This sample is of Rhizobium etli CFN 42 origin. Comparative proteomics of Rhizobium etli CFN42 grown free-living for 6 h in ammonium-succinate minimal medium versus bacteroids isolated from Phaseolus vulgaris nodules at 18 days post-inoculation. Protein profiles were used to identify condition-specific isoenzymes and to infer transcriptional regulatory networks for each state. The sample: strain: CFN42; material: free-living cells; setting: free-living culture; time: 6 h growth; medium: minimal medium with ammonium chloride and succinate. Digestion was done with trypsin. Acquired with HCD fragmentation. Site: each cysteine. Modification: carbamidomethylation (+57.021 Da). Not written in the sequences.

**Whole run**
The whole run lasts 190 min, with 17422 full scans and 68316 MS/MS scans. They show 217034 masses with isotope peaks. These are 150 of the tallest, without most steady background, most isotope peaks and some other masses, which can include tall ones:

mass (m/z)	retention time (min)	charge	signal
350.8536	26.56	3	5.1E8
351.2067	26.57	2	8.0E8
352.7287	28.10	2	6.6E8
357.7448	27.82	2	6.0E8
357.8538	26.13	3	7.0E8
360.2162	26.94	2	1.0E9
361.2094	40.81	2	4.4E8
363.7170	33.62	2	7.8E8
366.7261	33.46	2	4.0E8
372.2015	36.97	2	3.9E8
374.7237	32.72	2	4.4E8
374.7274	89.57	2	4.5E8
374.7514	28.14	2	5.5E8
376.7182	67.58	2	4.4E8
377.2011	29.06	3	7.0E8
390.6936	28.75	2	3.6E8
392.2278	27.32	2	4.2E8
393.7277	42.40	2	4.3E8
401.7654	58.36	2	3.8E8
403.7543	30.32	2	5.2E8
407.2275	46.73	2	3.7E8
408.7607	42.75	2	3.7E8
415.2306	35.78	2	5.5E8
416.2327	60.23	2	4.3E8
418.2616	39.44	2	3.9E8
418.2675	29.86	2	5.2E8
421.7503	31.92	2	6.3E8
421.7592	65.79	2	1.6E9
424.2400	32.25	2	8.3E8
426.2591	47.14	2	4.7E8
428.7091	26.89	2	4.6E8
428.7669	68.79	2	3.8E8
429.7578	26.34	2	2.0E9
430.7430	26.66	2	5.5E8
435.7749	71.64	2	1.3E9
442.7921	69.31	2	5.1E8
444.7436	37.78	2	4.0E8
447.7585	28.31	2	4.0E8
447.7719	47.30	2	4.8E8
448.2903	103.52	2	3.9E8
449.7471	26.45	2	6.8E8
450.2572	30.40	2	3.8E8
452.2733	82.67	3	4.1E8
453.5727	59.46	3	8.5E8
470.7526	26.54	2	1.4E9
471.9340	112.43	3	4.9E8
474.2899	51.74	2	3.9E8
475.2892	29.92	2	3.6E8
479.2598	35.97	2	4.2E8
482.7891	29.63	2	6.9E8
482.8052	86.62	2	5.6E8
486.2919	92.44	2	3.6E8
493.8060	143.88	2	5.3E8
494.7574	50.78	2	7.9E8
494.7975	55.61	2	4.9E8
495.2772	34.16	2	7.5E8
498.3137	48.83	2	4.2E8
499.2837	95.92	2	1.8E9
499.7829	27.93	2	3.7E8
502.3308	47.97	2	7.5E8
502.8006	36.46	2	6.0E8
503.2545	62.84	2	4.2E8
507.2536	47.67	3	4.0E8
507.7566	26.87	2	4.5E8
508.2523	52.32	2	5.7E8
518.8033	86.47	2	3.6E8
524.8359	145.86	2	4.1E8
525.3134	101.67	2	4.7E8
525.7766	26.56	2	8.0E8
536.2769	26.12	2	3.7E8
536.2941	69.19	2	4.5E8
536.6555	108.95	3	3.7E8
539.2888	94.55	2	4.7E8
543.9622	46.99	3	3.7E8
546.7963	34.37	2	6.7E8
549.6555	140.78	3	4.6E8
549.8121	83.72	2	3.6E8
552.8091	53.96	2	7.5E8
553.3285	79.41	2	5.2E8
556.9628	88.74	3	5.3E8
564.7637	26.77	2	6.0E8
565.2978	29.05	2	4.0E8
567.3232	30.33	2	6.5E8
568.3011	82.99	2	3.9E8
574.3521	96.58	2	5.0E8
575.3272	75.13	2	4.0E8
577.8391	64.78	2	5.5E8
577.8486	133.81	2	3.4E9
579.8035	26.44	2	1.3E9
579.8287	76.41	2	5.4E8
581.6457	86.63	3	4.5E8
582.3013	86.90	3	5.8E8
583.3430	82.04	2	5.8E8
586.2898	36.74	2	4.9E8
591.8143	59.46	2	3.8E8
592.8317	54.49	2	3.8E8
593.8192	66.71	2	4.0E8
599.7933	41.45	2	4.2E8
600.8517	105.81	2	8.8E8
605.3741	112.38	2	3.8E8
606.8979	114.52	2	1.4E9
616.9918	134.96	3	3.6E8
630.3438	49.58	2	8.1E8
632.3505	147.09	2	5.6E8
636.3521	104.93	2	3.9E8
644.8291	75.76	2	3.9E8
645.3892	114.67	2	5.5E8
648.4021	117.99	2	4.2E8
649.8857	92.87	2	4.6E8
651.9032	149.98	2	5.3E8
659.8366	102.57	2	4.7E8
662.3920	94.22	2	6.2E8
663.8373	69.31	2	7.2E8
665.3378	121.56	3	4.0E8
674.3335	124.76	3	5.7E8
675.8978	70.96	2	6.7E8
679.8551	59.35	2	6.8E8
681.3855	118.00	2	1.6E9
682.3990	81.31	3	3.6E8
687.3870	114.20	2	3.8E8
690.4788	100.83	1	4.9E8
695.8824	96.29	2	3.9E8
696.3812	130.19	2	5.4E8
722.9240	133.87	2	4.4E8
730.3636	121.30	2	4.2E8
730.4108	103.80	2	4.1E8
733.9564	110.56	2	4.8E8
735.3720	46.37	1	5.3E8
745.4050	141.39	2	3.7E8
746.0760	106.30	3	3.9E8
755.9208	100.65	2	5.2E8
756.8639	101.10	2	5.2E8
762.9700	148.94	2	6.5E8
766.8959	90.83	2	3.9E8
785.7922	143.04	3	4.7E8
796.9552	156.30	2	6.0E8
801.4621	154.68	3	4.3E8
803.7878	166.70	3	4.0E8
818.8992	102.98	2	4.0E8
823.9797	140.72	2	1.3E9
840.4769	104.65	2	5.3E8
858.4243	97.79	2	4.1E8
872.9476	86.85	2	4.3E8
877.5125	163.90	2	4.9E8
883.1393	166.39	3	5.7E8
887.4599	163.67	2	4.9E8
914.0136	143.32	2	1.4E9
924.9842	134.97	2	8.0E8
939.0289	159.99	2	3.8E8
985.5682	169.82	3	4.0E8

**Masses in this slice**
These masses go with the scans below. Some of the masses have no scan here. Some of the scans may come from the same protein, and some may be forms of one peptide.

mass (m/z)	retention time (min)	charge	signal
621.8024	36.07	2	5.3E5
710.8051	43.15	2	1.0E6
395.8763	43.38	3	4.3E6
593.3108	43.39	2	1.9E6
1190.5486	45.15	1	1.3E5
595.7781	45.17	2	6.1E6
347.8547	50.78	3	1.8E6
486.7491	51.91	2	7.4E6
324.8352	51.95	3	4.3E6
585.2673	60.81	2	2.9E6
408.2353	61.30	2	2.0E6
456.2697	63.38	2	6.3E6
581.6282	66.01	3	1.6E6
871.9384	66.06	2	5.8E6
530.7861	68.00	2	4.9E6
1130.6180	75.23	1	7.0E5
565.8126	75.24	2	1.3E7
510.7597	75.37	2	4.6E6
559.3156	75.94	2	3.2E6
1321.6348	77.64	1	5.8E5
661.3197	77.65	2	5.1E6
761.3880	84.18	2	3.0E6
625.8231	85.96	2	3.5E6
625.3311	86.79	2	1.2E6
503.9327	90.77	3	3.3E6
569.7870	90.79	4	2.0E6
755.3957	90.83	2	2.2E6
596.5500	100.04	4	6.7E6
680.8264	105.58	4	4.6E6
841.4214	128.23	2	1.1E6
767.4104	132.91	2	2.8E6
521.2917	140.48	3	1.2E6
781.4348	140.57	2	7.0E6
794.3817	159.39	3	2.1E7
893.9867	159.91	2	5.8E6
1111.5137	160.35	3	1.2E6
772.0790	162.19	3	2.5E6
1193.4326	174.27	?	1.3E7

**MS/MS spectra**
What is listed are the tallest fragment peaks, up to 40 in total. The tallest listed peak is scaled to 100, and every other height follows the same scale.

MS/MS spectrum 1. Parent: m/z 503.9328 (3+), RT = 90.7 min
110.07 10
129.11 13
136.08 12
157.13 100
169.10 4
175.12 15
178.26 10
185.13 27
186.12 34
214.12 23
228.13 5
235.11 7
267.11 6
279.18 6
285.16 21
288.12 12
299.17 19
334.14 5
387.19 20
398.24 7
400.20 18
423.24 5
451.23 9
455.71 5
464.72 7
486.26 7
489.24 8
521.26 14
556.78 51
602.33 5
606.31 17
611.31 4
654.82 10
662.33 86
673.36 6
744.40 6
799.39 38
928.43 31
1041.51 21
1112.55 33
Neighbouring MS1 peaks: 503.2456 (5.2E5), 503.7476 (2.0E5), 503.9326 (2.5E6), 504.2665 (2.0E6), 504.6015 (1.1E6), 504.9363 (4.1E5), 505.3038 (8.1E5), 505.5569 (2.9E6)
Sequences that fit: {"AINVALEHPNFER": "99%"}
From: Probable deacetylase protein (RHE_CH00917, Q2KBQ8)
Fragment annotation: y1 at 175.12; y3 at 451.23; y5 at 662.33; y6 at 799.39; y6++ at 400.20; y7 at 928.43; y7++ at 464.72; y8 at 1041.51; y8++ at 521.26; y9 at 1112.55; y9++ at 556.78; y10++ at 606.31; b2 at 185.13; b3 at 299.17; b4 at 398.24; y7-H2O++ at 455.71; y11-NH3++ at 654.82; a2 at 157.13; internal NV-CO at 186.12; internal NV at 214.12; internal IN at 228.13; internal EH at 267.11; internal NVA at 285.16; H immonium at 110.07

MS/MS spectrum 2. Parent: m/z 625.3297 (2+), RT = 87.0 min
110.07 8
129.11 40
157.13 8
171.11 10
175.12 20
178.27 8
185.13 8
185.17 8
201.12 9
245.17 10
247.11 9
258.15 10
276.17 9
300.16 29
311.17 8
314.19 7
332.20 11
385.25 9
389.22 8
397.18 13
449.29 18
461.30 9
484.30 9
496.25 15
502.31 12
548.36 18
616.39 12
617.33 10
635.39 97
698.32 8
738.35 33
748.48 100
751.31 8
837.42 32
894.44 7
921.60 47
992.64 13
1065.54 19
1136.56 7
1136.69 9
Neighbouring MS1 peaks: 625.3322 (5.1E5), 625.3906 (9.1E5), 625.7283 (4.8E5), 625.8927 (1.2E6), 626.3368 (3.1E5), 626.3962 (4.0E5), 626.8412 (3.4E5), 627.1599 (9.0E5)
Sequences that fit: {"IADIVNGYASAR": "90%"}
From: Flagellar P-ring protein (flgI, Q2KCF7)
Fragment annotation: y1 at 175.12; y7 at 738.35; y8 at 837.42; y10 at 1065.54; y11 at 1136.56; b2 at 185.13; b3 at 300.16; a2 at 157.13

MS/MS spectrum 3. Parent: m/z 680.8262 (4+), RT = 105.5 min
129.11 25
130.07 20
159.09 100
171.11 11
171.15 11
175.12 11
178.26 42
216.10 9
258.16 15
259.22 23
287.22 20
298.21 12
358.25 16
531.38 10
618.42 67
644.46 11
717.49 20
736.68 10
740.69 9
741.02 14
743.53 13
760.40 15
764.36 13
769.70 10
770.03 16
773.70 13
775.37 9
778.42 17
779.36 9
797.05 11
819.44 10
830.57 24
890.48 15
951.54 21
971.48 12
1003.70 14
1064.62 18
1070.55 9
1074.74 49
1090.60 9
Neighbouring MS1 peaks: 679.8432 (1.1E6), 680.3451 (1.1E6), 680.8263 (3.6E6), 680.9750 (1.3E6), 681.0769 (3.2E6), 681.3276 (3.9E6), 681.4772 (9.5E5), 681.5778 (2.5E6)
Sequences that fit: unassigned

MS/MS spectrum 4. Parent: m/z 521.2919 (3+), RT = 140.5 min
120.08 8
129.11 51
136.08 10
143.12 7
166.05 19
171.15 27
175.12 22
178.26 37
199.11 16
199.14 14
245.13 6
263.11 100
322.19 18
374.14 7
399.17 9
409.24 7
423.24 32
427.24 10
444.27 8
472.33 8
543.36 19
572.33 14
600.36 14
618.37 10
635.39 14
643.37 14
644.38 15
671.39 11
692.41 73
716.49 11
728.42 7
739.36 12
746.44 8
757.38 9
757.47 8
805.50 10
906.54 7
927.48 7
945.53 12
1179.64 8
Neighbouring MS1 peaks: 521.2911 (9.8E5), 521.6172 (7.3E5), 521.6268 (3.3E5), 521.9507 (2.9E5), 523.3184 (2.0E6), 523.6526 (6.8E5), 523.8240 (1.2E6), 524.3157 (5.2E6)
Sequences that fit: {"VVSPSGETLGLVTFR": "99%"}
From: Quaternary amine transport ATP-binding protein (RHE_PF00412, Q2JYN4)
Fragment annotation: y1 at 175.12; y2 at 322.19; y3 at 423.24; y5 at 635.39; y6 at 692.41; y7 at 805.50; y8 at 906.54; y11 at 1179.64; b2 at 199.14; b8 at 757.38; b10 at 927.48; b8-H2O at 739.36; a2 at 171.15; F immonium at 120.08

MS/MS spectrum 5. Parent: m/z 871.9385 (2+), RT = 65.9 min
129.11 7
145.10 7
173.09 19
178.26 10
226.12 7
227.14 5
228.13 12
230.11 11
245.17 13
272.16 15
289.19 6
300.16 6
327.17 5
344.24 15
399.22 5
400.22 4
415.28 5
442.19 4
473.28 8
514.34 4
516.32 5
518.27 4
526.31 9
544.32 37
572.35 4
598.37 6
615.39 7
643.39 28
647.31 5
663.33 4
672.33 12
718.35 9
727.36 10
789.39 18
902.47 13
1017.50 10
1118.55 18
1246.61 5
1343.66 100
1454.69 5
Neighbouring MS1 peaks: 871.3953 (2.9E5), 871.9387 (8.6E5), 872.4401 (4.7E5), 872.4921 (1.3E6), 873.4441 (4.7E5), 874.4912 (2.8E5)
Sequences that fit: {"TAVQPQTDIAAEQTGGR": "99%"}
From: Flagellar P-ring protein (flgI, Q2KCF7)
Fragment annotation: y5 at 518.27; y6 at 647.31; y7 at 718.35; y8 at 789.39; y9 at 902.47; y10 at 1017.50; y11 at 1118.55; y12 at 1246.61; y13 at 1343.66; y13++ at 672.33; b2 at 173.09; b3 at 272.16; b4 at 400.22; y13-H2O++ at 663.33; y14-H2O++ at 727.36; a2 at 145.10; internal QP at 226.12; internal VQ at 228.13; internal QT at 230.11; internal DIA at 300.16; internal PQT at 327.17; internal PQTD at 442.19

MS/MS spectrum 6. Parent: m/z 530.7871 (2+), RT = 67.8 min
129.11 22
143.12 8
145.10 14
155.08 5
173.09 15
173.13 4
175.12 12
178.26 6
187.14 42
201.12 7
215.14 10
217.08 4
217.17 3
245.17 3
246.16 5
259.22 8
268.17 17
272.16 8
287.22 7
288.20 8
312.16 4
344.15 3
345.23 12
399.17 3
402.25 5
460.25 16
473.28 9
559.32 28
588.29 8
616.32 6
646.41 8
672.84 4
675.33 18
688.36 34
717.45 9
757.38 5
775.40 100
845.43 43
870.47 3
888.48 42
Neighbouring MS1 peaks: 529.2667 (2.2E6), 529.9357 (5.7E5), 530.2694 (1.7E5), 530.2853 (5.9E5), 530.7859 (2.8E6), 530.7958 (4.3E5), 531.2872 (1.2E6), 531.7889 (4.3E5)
Sequences that fit: {"ATLSEVDVAR": "99%"}
From: Hypothetical conserved protein (RHE_CH00156, Q2KDV5)
Fragment annotation: y1 at 175.12; y2 at 246.16; y3 at 345.23; y4 at 460.25; y5 at 559.32; y6 at 688.36; y7 at 775.40; y8 at 888.48; b2 at 173.09; y7-H2O at 757.38; y8-H2O at 870.47; b2-H2O at 155.08; b3-H2O at 268.17; a2 at 145.10; internal LS-CO at 173.13; internal TL-CO at 187.14; internal LS at 201.12; internal TL at 215.14; internal SE at 217.08; internal EVD at 344.15

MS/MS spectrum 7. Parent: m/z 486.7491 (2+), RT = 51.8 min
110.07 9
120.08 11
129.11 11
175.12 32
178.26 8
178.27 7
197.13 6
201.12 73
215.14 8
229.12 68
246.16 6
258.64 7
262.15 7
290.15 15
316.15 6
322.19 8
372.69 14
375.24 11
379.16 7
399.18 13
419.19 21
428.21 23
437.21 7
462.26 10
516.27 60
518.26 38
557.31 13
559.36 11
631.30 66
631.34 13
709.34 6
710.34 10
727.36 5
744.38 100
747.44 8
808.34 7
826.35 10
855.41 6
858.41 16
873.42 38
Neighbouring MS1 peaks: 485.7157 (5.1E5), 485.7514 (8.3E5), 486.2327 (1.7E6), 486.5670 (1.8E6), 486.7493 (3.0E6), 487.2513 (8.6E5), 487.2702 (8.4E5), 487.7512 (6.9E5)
Sequences that fit: {"VEIDGHFR": "99%"}
From: Dihydrolipoyl dehydrogenase (NXC12_CH04037, A0AAN1BKE9)
Fragment annotation: y1 at 175.12; y2 at 322.19; y4 at 516.27; y4++ at 258.64; y5 at 631.30; y5++ at 316.15; y6 at 744.38; y6++ at 372.69; y7 at 873.42; y7++ at 437.21; b2 at 229.12; y6-NH3 at 727.36; y7-H2O at 855.41; y7-H2O++ at 428.21; a2 at 201.12; H immonium at 110.07; F immonium at 120.08

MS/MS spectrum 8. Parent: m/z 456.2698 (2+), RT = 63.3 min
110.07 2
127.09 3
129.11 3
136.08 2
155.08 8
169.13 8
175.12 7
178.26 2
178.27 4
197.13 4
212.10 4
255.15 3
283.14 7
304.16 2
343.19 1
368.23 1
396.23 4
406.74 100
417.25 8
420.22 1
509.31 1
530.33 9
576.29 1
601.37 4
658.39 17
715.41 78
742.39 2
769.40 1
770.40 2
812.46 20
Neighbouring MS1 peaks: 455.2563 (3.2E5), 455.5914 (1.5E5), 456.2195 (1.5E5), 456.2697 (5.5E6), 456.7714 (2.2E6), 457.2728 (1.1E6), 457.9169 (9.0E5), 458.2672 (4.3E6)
Sequences that fit: {"VPGGAIIER": "99%"}
From: Flagellar P-ring protein (flgI, Q2KCF7)
Fragment annotation: y1 at 175.12; y2 at 304.16; y3 at 417.25; y4 at 530.33; y5 at 601.37; y6 at 658.39; y7 at 715.41; y8 at 812.46; y8++ at 406.74; b2 at 197.13; a2 at 169.13; internal PG-CO at 127.09; internal PG at 155.08; internal PGG at 212.10; internal PGGA at 283.14; internal PGGAI at 396.23; internal PGGAII at 509.31

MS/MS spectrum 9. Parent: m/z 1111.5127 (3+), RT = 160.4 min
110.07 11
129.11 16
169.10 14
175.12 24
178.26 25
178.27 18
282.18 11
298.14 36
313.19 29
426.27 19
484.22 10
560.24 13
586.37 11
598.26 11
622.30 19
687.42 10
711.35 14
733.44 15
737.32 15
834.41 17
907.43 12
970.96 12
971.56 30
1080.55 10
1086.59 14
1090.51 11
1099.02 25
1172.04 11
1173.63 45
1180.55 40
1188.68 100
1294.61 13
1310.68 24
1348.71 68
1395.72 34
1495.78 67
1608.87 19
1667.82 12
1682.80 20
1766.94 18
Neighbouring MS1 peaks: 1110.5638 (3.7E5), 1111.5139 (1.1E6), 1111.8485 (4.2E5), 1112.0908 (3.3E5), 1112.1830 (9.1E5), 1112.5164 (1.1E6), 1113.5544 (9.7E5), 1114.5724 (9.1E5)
Sequences that fit: {"FDPAEWNIYGAQASDGDNAHSDGNLTGQLLR": "90%"}
From: Hypothetical conserved protein (RHE_CH02816, Q2K6F2)
Fragment annotation: y1 at 175.12; y5 at 586.37; y6 at 687.42; y9 at 971.56; y10 at 1086.59; y11 at 1173.63; y12 at 1310.68; y14 at 1495.78; y16 at 1667.82; y16++ at 834.41; y19++ at 970.96; y22++ at 1099.02; y23++ at 1180.55; b5 at 560.24; y22-NH3++ at 1090.51; y23-NH3++ at 1172.04; internal PA at 169.10; internal PAE at 298.14; internal PAEW at 484.22; internal PAEWN at 598.26; internal PAEWNI at 711.35; H immonium at 110.07

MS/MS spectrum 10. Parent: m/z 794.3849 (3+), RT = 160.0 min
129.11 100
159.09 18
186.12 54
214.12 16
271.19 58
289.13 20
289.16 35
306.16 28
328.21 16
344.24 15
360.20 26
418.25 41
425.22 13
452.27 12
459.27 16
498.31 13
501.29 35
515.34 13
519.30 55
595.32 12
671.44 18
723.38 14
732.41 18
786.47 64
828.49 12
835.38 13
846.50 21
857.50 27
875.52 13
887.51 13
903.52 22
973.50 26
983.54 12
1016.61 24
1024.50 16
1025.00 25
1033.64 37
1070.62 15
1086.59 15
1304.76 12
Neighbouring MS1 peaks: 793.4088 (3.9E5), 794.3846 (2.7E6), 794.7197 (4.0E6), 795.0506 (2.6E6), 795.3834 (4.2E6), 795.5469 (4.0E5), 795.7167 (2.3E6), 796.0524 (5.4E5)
Sequences that fit: none found

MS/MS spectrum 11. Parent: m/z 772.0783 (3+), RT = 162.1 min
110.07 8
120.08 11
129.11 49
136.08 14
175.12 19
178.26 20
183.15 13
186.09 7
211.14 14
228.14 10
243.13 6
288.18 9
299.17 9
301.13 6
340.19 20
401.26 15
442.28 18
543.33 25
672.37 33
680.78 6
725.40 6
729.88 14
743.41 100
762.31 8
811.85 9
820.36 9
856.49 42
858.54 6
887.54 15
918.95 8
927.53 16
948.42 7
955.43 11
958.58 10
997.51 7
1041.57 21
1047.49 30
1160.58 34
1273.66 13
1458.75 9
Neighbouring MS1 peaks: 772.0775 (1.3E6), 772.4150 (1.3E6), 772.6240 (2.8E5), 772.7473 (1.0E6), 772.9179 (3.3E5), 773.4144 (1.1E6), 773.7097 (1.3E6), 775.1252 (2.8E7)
Sequences that fit: {"YNGTIHDFVLLNAIAETPAVR": "99%"}
From: Lipase protein (RHE_CH03106, Q2K5L4)
Fragment annotation: y1 at 175.12; y4 at 442.28; y5 at 543.33; y6 at 672.37; y7 at 743.41; y8 at 856.49; y9 at 927.53; y10 at 1041.57; b8 at 948.42; b9 at 1047.49; b10 at 1160.58; b11 at 1273.66; b13 at 1458.75; b13++ at 729.88; y7-H2O at 725.40; internal NA at 186.09; internal LN at 228.14; internal LNA at 299.17; H immonium at 110.07; F immonium at 120.08; Y immonium at 136.08

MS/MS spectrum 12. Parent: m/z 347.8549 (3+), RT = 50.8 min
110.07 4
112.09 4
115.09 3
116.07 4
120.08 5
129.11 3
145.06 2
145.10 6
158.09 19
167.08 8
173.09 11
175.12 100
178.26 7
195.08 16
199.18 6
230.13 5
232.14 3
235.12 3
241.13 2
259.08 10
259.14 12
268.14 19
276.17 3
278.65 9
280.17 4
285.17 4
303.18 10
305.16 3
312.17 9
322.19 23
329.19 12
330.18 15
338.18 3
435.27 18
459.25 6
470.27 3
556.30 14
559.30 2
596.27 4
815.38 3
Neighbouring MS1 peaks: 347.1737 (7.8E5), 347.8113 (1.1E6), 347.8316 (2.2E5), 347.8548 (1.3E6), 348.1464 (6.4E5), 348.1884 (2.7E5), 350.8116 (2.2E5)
Sequences that fit: {"IISGDPHFR": "99%"}
From: Hypothetical conserved protein (RHE_CH01583, Q2K9V1)
Fragment annotation: y1 at 175.12; y2 at 322.19; y3 at 459.25; y3++ at 230.13; y4 at 556.30; y4++ at 278.65; y7 at 815.38; y1-NH3 at 158.09; y2-NH3 at 305.16; a2 at 199.18; internal SG at 145.06; internal PH at 235.12; H immonium at 110.07; R-NH3 immonium at 112.09; F immonium at 120.08

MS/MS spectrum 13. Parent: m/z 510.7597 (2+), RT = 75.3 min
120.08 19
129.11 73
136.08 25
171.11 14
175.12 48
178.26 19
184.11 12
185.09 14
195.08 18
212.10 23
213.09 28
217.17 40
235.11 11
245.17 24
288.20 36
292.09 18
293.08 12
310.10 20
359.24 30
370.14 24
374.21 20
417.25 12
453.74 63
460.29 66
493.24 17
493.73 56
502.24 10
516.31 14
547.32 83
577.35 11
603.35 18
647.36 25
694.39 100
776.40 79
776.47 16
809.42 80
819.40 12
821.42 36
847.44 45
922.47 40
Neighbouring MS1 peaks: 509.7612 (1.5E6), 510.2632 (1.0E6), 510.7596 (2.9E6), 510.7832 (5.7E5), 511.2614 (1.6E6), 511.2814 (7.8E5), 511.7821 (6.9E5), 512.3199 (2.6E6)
Sequences that fit: {"NPDFSTAIR": "99%"}
From: Flagellar P-ring protein (flgI, Q2KCF7)
Fragment annotation: y1 at 175.12; y2 at 288.20; y3 at 359.24; y4 at 460.29; y5 at 547.32; y6 at 694.39; y7 at 809.42; y8++ at 453.74; b2 at 212.10; b2-NH3 at 195.08; b3-NH3 at 310.10; a2 at 184.11; p-NH3++ at 502.24; internal PD-CO at 185.09; internal PD at 213.09; internal FS at 235.11; F immonium at 120.08

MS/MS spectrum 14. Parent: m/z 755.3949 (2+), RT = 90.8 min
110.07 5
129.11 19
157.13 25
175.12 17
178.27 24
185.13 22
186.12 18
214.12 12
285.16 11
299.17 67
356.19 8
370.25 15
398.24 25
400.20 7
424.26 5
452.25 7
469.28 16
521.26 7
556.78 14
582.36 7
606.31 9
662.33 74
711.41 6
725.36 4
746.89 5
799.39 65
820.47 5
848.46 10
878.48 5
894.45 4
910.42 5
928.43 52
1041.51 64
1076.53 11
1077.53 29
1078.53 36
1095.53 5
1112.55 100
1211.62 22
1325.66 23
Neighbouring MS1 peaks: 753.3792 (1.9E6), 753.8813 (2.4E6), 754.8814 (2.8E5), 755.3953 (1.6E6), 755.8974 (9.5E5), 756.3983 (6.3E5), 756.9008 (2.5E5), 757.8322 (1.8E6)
Same neutral mass as scan 1, in a different charge state and at about the same time. The peaks in common include that scan's y6, y6++, y7, y8, y8++, y9, y9++ and y10++.
Sequences that fit: {"AINVALEHPNFER": "99%"}
From: Probable deacetylase protein (RHE_CH00917, Q2KBQ8)
Fragment annotation: y1 at 175.12; y5 at 662.33; y6 at 799.39; y6++ at 400.20; y7 at 928.43; y8 at 1041.51; y8++ at 521.26; y9 at 1112.55; y9++ at 556.78; y10 at 1211.62; y10++ at 606.31; y11 at 1325.66; b2 at 185.13; b3 at 299.17; b4 at 398.24; b5 at 469.28; b6 at 582.36; b7 at 711.41; b8 at 848.46; y7-H2O at 910.42; y9-NH3 at 1095.53; b5-NH3 at 452.25; a2 at 157.13; a4 at 370.25; a8 at 820.47; p-NH3++ at 746.89; internal NV-CO at 186.12; internal NV at 214.12; internal NVA at 285.16; H immonium at 110.07

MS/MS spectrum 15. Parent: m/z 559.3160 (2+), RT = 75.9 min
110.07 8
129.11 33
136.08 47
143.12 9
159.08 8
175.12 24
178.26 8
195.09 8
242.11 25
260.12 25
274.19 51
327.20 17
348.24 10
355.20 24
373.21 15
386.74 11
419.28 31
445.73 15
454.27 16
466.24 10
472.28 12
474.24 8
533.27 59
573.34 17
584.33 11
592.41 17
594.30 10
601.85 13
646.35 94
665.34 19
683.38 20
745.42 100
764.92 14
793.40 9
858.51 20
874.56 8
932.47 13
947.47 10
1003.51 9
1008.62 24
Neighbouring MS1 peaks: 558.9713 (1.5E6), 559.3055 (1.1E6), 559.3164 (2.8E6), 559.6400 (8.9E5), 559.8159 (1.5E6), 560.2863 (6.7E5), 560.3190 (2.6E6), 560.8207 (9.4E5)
Sequences that fit: {"TGTIVIGSDVR": "99%"}
From: Flagellar P-ring protein (flgI, Q2KCF7)
Fragment annotation: y1 at 175.12; y2 at 274.19; y5 at 533.27; y6 at 646.35; y7 at 745.42; y8 at 858.51; b2 at 159.08; b3 at 260.12; b4 at 373.21; b5 at 472.28; b3-H2O at 242.11; b4-H2O at 355.20; b5-H2O at 454.27

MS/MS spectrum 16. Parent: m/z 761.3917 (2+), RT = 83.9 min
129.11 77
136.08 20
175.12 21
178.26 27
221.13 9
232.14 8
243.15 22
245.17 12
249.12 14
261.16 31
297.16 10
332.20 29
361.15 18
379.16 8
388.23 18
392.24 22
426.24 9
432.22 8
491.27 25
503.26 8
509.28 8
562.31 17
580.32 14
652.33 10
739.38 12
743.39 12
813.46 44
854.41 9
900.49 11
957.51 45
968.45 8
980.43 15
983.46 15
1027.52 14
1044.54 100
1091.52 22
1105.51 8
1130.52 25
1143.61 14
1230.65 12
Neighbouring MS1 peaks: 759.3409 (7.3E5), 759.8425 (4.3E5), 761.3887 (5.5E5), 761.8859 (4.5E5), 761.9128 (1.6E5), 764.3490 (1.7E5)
Sequences that fit: {"AGYSVSGSPSNIAVGR": "90%"}
From: Hypothetical conserved protein (RHE_CH02816, Q2K6F2)
Fragment annotation: y1 at 175.12; y2 at 232.14; y8 at 813.46; y9 at 900.49; y10 at 957.51; y11 at 1044.54; y12 at 1143.61; y13 at 1230.65; b4 at 379.16; y11-NH3 at 1027.52; b4-H2O at 361.15; Y immonium at 136.08

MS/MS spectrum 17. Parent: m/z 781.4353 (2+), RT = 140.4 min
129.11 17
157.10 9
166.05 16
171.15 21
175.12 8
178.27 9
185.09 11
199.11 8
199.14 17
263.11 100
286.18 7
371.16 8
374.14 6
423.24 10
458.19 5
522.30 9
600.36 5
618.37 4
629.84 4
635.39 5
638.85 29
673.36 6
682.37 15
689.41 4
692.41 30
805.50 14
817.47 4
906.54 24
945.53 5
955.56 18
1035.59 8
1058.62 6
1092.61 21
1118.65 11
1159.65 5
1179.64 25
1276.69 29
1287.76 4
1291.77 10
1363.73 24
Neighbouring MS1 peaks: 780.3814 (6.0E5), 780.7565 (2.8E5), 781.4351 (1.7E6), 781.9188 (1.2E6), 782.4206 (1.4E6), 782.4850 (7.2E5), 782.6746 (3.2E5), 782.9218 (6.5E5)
The same neutral mass as scan 4, at another charge and at about the same time. The peaks in common include that scan's b2, y1, y3, y5, y6, y7, y8 and y11.
Sequences that fit: {"VVSPSGETLGLVTFR": "99%"}
From: Quaternary amine transport ATP-binding protein (RHE_PF00412, Q2JYN4)
Fragment annotation: y1 at 175.12; y3 at 423.24; y4 at 522.30; y5 at 635.39; y6 at 692.41; y7 at 805.50; y8 at 906.54; y9 at 1035.59; y10 at 1092.61; y11 at 1179.64; y12 at 1276.69; y12++ at 638.85; y13 at 1363.73; y13++ at 682.37; b2 at 199.14; b3 at 286.18; y12-H2O++ at 629.84; y13-H2O++ at 673.36; a2 at 171.15; internal SP-CO at 157.10; internal SP at 185.09; internal PSGE at 371.16

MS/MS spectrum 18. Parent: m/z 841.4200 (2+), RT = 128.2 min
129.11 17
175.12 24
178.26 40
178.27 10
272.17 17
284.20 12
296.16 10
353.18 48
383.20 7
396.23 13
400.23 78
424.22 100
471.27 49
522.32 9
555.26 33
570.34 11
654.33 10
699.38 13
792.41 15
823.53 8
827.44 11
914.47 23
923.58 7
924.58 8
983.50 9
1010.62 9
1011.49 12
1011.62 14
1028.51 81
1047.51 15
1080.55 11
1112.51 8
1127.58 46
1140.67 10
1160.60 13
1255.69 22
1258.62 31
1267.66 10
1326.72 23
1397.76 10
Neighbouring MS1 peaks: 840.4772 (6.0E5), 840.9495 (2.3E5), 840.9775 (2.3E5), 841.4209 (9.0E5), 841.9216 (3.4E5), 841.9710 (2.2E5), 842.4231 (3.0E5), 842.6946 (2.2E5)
Sequences that fit: {"(-17.03)-QLAGAMVNSQEVAPQR": "99%"}
From: Quaternary amine transport ATP-binding protein (RHE_PF00412, Q2JYN4)
Fragment annotation: y1 at 175.12; y3 at 400.23; y4 at 471.27; y5 at 570.34; y6 at 699.38; y7 at 827.44; y8 at 914.47; y9 at 1028.51; y10 at 1127.58; y11 at 1258.62; b3 at 296.16; b4 at 353.18; b5 at 424.22; b6 at 555.26; b7 at 654.33; b11 at 1112.51; y3-NH3 at 383.20; y9-NH3 at 1011.49; a5 at 396.23

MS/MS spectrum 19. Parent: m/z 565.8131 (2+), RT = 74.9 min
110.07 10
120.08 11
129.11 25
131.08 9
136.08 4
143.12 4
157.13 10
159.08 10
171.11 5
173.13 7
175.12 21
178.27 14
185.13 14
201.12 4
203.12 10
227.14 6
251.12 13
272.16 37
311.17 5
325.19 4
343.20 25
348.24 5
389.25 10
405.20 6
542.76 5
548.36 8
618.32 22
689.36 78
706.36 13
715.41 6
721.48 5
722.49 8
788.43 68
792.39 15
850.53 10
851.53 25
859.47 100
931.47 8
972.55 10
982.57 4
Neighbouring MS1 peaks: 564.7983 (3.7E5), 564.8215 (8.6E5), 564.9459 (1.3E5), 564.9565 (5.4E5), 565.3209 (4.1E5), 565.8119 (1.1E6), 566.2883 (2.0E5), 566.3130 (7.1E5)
Sequences that fit: {"SAIAVANDTLR": "99%"}
From: Lipase protein (RHE_CH03106, Q2K5L4)
Fragment annotation: y1 at 175.12; y3 at 389.25; y5 at 618.32; y6 at 689.36; y7 at 788.43; y8 at 859.47; y9 at 972.55; b2 at 159.08; b3 at 272.16; b4 at 343.20; b4-H2O at 325.19; a2 at 131.08; internal AV-CO at 143.12; internal AI-CO at 157.13; internal AV at 171.11; internal AI at 185.13

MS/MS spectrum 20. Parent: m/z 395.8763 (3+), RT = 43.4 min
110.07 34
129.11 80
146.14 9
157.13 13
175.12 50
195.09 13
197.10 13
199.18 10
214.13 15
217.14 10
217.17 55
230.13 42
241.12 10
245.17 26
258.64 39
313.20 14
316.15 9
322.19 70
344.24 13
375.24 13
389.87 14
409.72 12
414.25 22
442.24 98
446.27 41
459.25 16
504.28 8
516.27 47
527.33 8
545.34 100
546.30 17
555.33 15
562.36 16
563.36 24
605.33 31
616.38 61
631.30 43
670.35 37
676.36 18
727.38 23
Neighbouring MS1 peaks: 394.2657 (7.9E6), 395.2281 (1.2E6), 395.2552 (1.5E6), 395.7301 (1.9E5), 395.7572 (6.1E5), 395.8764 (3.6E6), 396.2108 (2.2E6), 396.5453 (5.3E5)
Compared with scan 7, this peptide measures about 213.12 Da heavier. Recurring here: scan 7's y1, y2, y4, y4++, y5 and y5++. Shifted by that mass: scan 7's b2 to 442.24 (b4 here).
Sequences that fit: {"GRVEIDGHFR": "99%"}
From: Dihydrolipoyl dehydrogenase (NXC12_CH04037, A0AAN1BKE9)
Fragment annotation: y1 at 175.12; y2 at 322.19; y3 at 459.25; y3++ at 230.13; y4 at 516.27; y4++ at 258.64; y5 at 631.30; y5++ at 316.15; b2 at 214.13; b3 at 313.20; b4 at 442.24; b5 at 555.33; b6 at 670.35; b7 at 727.38; b2-NH3 at 197.10; a4 at 414.25; a5 at 527.33; p-H2O+++ at 389.87; internal GH at 195.09; H immonium at 110.07

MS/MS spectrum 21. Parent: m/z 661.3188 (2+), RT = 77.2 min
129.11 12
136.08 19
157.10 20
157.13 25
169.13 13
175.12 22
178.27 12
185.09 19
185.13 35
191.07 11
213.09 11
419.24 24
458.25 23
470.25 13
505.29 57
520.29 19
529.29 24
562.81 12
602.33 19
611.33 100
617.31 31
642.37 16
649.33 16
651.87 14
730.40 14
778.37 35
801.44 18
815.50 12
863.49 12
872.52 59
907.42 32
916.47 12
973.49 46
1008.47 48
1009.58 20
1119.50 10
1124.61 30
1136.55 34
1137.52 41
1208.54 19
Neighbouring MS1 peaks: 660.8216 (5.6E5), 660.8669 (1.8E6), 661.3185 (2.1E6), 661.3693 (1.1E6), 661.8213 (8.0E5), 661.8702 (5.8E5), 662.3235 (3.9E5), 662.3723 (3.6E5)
Sequences that fit: {"LAETEEETPFR": "99%"}
From: Hypothetical conserved protein (RHE_CH02816, Q2K6F2)
Fragment annotation: y1 at 175.12; y3 at 419.24; y4 at 520.29; y5 at 649.33; y6 at 778.37; y7 at 907.42; y8 at 1008.47; y9 at 1137.52; y10 at 1208.54; b2 at 185.13; y9-H2O at 1119.50; a2 at 157.13
Probably mixed in: SPYGDALFHSAR, 2+, precursor 660.82. Ions: b2 at 185.09; y4 at 470.25; y6 at 730.40; y7 at 801.44; y8 at 916.47; y9 at 973.49; y10 at 1136.55

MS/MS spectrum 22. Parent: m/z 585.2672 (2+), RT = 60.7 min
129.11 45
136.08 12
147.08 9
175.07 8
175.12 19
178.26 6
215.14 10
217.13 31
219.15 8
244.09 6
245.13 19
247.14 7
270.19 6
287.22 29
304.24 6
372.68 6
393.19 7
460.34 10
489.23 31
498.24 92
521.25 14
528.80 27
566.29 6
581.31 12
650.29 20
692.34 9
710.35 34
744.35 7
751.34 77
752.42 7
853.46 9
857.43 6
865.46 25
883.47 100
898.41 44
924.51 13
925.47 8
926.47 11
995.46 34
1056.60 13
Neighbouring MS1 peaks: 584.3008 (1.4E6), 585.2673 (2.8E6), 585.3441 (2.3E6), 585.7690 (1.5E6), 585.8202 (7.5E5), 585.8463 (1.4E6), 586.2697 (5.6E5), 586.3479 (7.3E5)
Sequences that fit: {"SSPFTEQSMR": "99%"}
From: Flagellar P-ring protein (flgI, Q2KCF7)
Fragment annotation: y1 at 175.12; y3 at 393.19; y4 at 521.25; y5 at 650.29; y6 at 751.34; y7 at 898.41; y8 at 995.46; y8++ at 498.24; b2 at 175.07; y8-H2O++ at 489.23; a2 at 147.08; internal PF-CO at 217.13; internal PF at 245.13

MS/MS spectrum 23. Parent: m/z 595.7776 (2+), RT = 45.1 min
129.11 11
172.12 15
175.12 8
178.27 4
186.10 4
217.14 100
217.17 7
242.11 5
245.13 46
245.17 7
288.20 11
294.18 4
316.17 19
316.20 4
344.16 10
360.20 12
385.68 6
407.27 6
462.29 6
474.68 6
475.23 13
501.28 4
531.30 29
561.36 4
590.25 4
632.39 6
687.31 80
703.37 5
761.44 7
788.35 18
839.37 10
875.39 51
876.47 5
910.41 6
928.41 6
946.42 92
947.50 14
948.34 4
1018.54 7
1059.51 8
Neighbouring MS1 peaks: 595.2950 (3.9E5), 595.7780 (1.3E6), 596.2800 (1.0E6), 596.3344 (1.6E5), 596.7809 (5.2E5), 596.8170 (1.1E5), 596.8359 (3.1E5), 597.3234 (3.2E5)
Sequences that fit: {"MLASTPDDNAR": "99%"}
From: Quaternary amine transport ATP-binding protein (RHE_PF00412, Q2JYN4)
Fragment annotation: y1 at 175.12; y3 at 360.20; y4 at 475.23; y5 at 590.25; y6 at 687.31; y6++ at 344.16; y7 at 788.35; y8 at 875.39; y9 at 946.42; y10 at 1059.51; b2 at 245.13; b3 at 316.17; y7-H2O++ at 385.68; y9-H2O at 928.41; a2 at 217.14

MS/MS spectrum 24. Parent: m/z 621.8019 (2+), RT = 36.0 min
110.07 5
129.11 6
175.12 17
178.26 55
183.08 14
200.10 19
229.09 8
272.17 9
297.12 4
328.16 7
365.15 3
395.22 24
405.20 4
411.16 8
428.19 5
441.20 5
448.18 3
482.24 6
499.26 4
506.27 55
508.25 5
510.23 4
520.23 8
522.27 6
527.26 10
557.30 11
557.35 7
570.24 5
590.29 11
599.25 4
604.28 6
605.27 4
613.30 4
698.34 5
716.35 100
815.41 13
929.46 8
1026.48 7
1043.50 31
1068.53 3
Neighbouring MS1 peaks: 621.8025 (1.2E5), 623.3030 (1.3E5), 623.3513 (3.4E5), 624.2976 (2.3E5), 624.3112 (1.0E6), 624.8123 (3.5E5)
Sequences that fit: {"AQNNVPVDEEK": "99%"}
From: Probable transcriptional regulatory protein RHE_CH03475 (RHE_CH03475, Q2K4K5) (or a close relative)
Fragment annotation: y3 at 405.20; y4 at 520.23; y6 at 716.35; y7 at 815.41; y8 at 929.46; y9 at 1043.50; b2 at 200.10; b4 at 428.19; b5 at 527.26; y6-H2O at 698.34; y9-NH3 at 1026.48; b2-NH3 at 183.08; b3-NH3 at 297.12; b4-NH3 at 411.16; b5-NH3 at 510.23; a5 at 499.26; internal NN at 229.09; internal NNV at 328.16; internal PVDE at 441.20; internal PVDEE at 570.24

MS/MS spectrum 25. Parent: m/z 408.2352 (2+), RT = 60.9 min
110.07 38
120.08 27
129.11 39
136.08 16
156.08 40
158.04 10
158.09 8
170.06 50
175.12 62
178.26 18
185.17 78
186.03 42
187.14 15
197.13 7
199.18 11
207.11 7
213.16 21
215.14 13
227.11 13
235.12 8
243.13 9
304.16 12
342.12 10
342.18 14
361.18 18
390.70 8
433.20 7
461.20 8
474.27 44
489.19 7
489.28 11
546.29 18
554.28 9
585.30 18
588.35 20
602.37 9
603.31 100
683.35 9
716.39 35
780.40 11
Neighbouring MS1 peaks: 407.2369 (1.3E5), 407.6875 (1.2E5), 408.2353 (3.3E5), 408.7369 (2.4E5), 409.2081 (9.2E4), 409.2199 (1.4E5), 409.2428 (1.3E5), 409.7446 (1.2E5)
Sequences that fit: {"VLELADR": "98%"}
From: Probable deacetylase protein (RHE_CH00917, Q2KBQ8)
Fragment annotation: y1 at 175.12; y3 at 361.18; y4 at 474.27; y5 at 603.31; y6 at 716.39; b2 at 213.16; y1-NH3 at 158.09; y5-H2O at 585.30; a2 at 185.17; internal LE-CO at 215.14; internal LE at 243.13

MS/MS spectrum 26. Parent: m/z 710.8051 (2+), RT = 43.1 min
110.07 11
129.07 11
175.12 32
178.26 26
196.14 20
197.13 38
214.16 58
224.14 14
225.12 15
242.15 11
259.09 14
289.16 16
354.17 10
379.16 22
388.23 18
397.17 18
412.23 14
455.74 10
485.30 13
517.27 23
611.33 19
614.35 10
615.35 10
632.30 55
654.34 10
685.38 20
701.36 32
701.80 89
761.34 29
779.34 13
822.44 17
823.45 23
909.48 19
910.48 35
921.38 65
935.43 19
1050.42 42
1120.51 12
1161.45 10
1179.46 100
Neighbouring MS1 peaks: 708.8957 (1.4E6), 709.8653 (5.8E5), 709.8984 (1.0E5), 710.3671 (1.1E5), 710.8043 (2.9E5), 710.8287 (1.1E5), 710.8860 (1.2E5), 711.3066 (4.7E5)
Sequences that fit: {"QIEECEDEVNR": "99%"}
From: Hypothetical conserved protein (RHE_CH02816, Q2K6F2)
Fragment annotation: y1 at 175.12; y2 at 289.16; y3 at 388.23; y4 at 517.27; y5 at 632.30; y6 at 761.34; y7 at 921.38; y8 at 1050.42; y9 at 1179.46; b2 at 242.15; y9-H2O at 1161.45; b2-H2O at 224.14; b2-NH3 at 225.12; b3-NH3 at 354.17; a2 at 214.16; p-H2O++ at 701.80; internal EE at 259.09

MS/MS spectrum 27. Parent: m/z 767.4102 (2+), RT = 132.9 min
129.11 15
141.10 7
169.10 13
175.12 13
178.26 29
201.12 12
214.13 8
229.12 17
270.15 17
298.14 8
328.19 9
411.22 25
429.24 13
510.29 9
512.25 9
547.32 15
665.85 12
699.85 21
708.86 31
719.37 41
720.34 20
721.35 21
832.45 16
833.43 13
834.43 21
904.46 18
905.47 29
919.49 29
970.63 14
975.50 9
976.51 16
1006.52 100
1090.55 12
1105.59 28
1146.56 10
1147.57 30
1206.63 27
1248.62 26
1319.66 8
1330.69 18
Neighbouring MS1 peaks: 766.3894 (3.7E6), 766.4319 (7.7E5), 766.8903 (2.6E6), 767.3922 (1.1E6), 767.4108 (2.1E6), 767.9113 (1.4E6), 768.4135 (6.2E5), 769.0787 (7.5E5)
Sequences that fit: {"LDVTVSSLGDATSLR": "50%", "IDVTVSSLGDATSLR": "50%"}
Mass alone cannot separate the I and L versions.
From: Flagellar P-ring protein (flgI, Q2KCF7)
Fragment annotation for the first candidate: y1 at 175.12; y5 at 547.32; y7 at 719.37; y8 at 832.45; y9 at 919.49; y10 at 1006.52; y11 at 1105.59; y12 at 1206.63; b2 at 229.12; b3 at 328.19; b4 at 429.24; b4-H2O at 411.22; b5-H2O at 510.29; a2 at 201.12

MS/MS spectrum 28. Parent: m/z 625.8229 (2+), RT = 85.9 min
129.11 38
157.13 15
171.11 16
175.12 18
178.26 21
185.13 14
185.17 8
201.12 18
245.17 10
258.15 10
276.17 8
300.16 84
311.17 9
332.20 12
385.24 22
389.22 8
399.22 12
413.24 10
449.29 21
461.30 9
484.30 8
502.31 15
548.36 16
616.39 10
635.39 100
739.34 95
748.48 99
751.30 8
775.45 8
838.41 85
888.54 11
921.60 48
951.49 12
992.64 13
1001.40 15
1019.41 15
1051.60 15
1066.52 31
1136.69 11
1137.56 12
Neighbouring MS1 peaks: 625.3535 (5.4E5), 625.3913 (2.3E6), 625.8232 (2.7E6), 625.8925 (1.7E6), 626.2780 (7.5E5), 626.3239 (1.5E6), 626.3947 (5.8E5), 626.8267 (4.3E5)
Relative to scan 2, the neutral mass is about 0.99 Da heavier. Shared peaks include scan 2's b2, b3 and y1. Shifted by that mass: scan 2's y7 to 739.34, y8 to 838.41, y10 to 1066.52, y11 to 1137.56.
Sequences that fit: {"IADIVN(+0.98)GYASAR": "85%"}
From: Flagellar P-ring protein (flgI, Q2KCF7)
Fragment annotation: y1 at 175.12; y7 at 739.34; y8 at 838.41; y9 at 951.49; y10 at 1066.52; y11 at 1137.56; b2 at 185.13; b3 at 300.16; b4 at 413.24; a2 at 157.13; a4 at 385.24; internal ADIV at 399.22

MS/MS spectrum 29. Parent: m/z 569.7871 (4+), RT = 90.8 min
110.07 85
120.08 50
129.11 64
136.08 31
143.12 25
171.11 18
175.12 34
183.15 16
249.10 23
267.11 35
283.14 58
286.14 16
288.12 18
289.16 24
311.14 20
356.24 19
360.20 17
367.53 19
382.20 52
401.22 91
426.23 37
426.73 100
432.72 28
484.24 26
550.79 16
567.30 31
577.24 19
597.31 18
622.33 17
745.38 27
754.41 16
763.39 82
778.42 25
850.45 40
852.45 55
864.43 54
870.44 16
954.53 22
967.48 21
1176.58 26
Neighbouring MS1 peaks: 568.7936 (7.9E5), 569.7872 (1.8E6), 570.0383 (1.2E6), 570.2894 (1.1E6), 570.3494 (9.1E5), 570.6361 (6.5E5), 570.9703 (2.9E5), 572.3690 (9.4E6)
Sequences that fit: {"FYEHPIFLEHVTPAGHPER": "90%"}
From: Probable deacetylase protein (RHE_CH00917, Q2KBQ8)
Fragment annotation: y1 at 175.12; y3 at 401.22; y7 at 763.39; y7++ at 382.20; y8 at 864.43; y8++ at 432.72; y10++ at 550.79; y10+++ at 367.53; y13++ at 745.38; y15++ at 850.45; y15+++ at 567.30; b2 at 311.14; b4 at 577.24; b9 at 1176.58; a2 at 283.14; internal EH-H2O at 249.10; internal EH at 267.11; H immonium at 110.07; F immonium at 120.08; Y immonium at 136.08

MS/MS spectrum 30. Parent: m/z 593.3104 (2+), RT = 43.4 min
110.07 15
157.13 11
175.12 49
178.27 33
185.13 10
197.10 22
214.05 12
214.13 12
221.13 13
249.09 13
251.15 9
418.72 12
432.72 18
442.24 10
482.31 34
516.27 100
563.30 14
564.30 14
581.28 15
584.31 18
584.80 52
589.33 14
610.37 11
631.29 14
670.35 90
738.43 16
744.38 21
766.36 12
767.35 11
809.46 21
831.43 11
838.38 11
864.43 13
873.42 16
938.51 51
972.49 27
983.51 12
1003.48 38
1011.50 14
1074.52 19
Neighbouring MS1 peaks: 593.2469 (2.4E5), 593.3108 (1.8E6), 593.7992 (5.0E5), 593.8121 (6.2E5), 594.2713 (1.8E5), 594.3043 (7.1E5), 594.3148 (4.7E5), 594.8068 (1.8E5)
The same neutral mass as scan 20, in a different charge state and at about the same time. Shared peaks include scan 20's b2, b4, b6, y1, y4 and y5.
Sequences that fit: {"GRVEIDGHFR": "99%"}
From: Dihydrolipoyl dehydrogenase (NXC12_CH04037, A0AAN1BKE9)
Fragment annotation: y1 at 175.12; y4 at 516.27; y5 at 631.29; y6 at 744.38; y7 at 873.42; y8 at 972.49; b2 at 214.13; b4 at 442.24; b6 at 670.35; b8 at 864.43; b8++ at 432.72; b9 at 1011.50; b2-NH3 at 197.10; a9 at 983.51; p-H2O++ at 584.31; p-NH3++ at 584.80; H immonium at 110.07
Probably mixed in: TM(+15.99)EAQQPPIR, 2+, precursor 593.80. Ions: b2 at 249.09; y4 at 482.31; y5 at 610.37; y6 at 738.43; y7 at 809.46; y8 at 938.51

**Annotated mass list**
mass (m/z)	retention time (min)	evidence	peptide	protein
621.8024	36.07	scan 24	AQNNVPVDEEK	RHE_CH03475 (or a close relative)
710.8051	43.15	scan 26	QIEECEDEVNR	Hypothetical conserved protein (Q2K6F2)
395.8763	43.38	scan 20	GRVEIDGHFR	Dihydrolipoyl dehydrogenase (A0AAN1BKE9)
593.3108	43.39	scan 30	GRVEIDGHFR	Dihydrolipoyl dehydrogenase (A0AAN1BKE9)
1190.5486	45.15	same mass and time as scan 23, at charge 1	MLASTPDDNAR	Quaternary amine transport ATP-binding protein (Q2JYN4)
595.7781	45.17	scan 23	MLASTPDDNAR	Quaternary amine transport ATP-binding protein (Q2JYN4)
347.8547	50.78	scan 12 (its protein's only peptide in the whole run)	IISGDPHFR	Hypothetical conserved protein (Q2K9V1) (rests on one peptide)
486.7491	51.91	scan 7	VEIDGHFR	Dihydrolipoyl dehydrogenase (A0AAN1BKE9)
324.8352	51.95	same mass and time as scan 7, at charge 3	VEIDGHFR	Dihydrolipoyl dehydrogenase (A0AAN1BKE9)
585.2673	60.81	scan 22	SSPFTEQSMR	flgI
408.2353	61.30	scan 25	VLELADR	Probable deacetylase protein (Q2KBQ8)
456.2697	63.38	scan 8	VPGGAIIER	flgI
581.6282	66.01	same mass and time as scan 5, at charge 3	TAVQPQTDIAAEQTGGR	flgI
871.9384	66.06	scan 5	TAVQPQTDIAAEQTGGR	flgI
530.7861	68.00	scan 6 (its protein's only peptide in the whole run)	ATLSEVDVAR	Hypothetical conserved protein (Q2KDV5) (rests on one peptide)
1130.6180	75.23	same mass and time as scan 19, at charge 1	SAIAVANDTLR	Lipase protein (Q2K5L4)
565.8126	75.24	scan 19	SAIAVANDTLR	Lipase protein (Q2K5L4)
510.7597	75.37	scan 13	NPDFSTAIR	flgI
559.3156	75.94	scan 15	TGTIVIGSDVR	flgI
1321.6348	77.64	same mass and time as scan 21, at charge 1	LAETEEETPFR	Hypothetical conserved protein (Q2K6F2)
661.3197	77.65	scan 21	LAETEEETPFR	Hypothetical conserved protein (Q2K6F2)
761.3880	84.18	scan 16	AGYSVSGSPSNIAVGR	Hypothetical conserved protein (Q2K6F2)
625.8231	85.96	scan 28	IADIVN(+0.98)GYASAR	flgI
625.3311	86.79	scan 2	IADIVNGYASAR	flgI
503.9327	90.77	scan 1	AINVALEHPNFER	Probable deacetylase protein (Q2KBQ8)
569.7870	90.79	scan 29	FYEHPIFLEHVTPAGHPER	Probable deacetylase protein (Q2KBQ8)
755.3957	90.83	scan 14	AINVALEHPNFER	Probable deacetylase protein (Q2KBQ8)
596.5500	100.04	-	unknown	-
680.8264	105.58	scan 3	unknown	-
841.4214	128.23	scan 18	(-17.03)-QLAGAMVNSQEVAPQR	Quaternary amine transport ATP-binding protein (Q2JYN4)
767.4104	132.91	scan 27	LDVTVSSLGDATSLR (I or L uncertain)	flgI
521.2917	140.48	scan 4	VVSPSGETLGLVTFR	Quaternary amine transport ATP-binding protein (Q2JYN4)
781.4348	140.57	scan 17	VVSPSGETLGLVTFR	Quaternary amine transport ATP-binding protein (Q2JYN4)
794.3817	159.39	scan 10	unknown	-
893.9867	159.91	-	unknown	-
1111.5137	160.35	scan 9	FDPAEWNIYGAQASDGDNAHSDGNLTGQLLR	Hypothetical conserved protein (Q2K6F2)
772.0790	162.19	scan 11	YNGTIHDFVLLNAIAETPAVR	Lipase protein (Q2K5L4)
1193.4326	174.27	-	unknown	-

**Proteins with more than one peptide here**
- Scans 1, 14, 25 and 29: 3 peptides of Probable deacetylase protein (RHE_CH00917, Q2KBQ8). These scans cover residues 5-23, 29-41 and 272-278 of its 311 residues.
- Scans 2, 5, 8, 13, 15, 22, 27 and 28: 7 peptides of Flagellar P-ring protein (flgI, Q2KCF7). These scans cover residues 63-72, 111-125, 173-181, 199-219, 269-279 and 311-327 of its 373 residues.
- Scans 4, 17, 18 and 23: 3 peptides of Quaternary amine transport ATP-binding protein (RHE_PF00412, Q2JYN4). These scans cover residues 310-351 of its 359 residues.
- Scans 7, 20 and 30: 2 peptides of Dihydrolipoyl dehydrogenase (NXC12_CH04037, A0AAN1BKE9). These scans cover residues 295-304 of its 468 residues.
- Scans 9, 16, 21 and 26: 4 peptides of Hypothetical conserved protein (RHE_CH02816, Q2K6F2). These scans cover residues 80-106, 132-142 and 265-295 of its 367 residues.
- Scans 11 and 19: 2 peptides of Lipase protein (RHE_CH03106, Q2K5L4). These scans cover residues 301-332 of its 337 residues.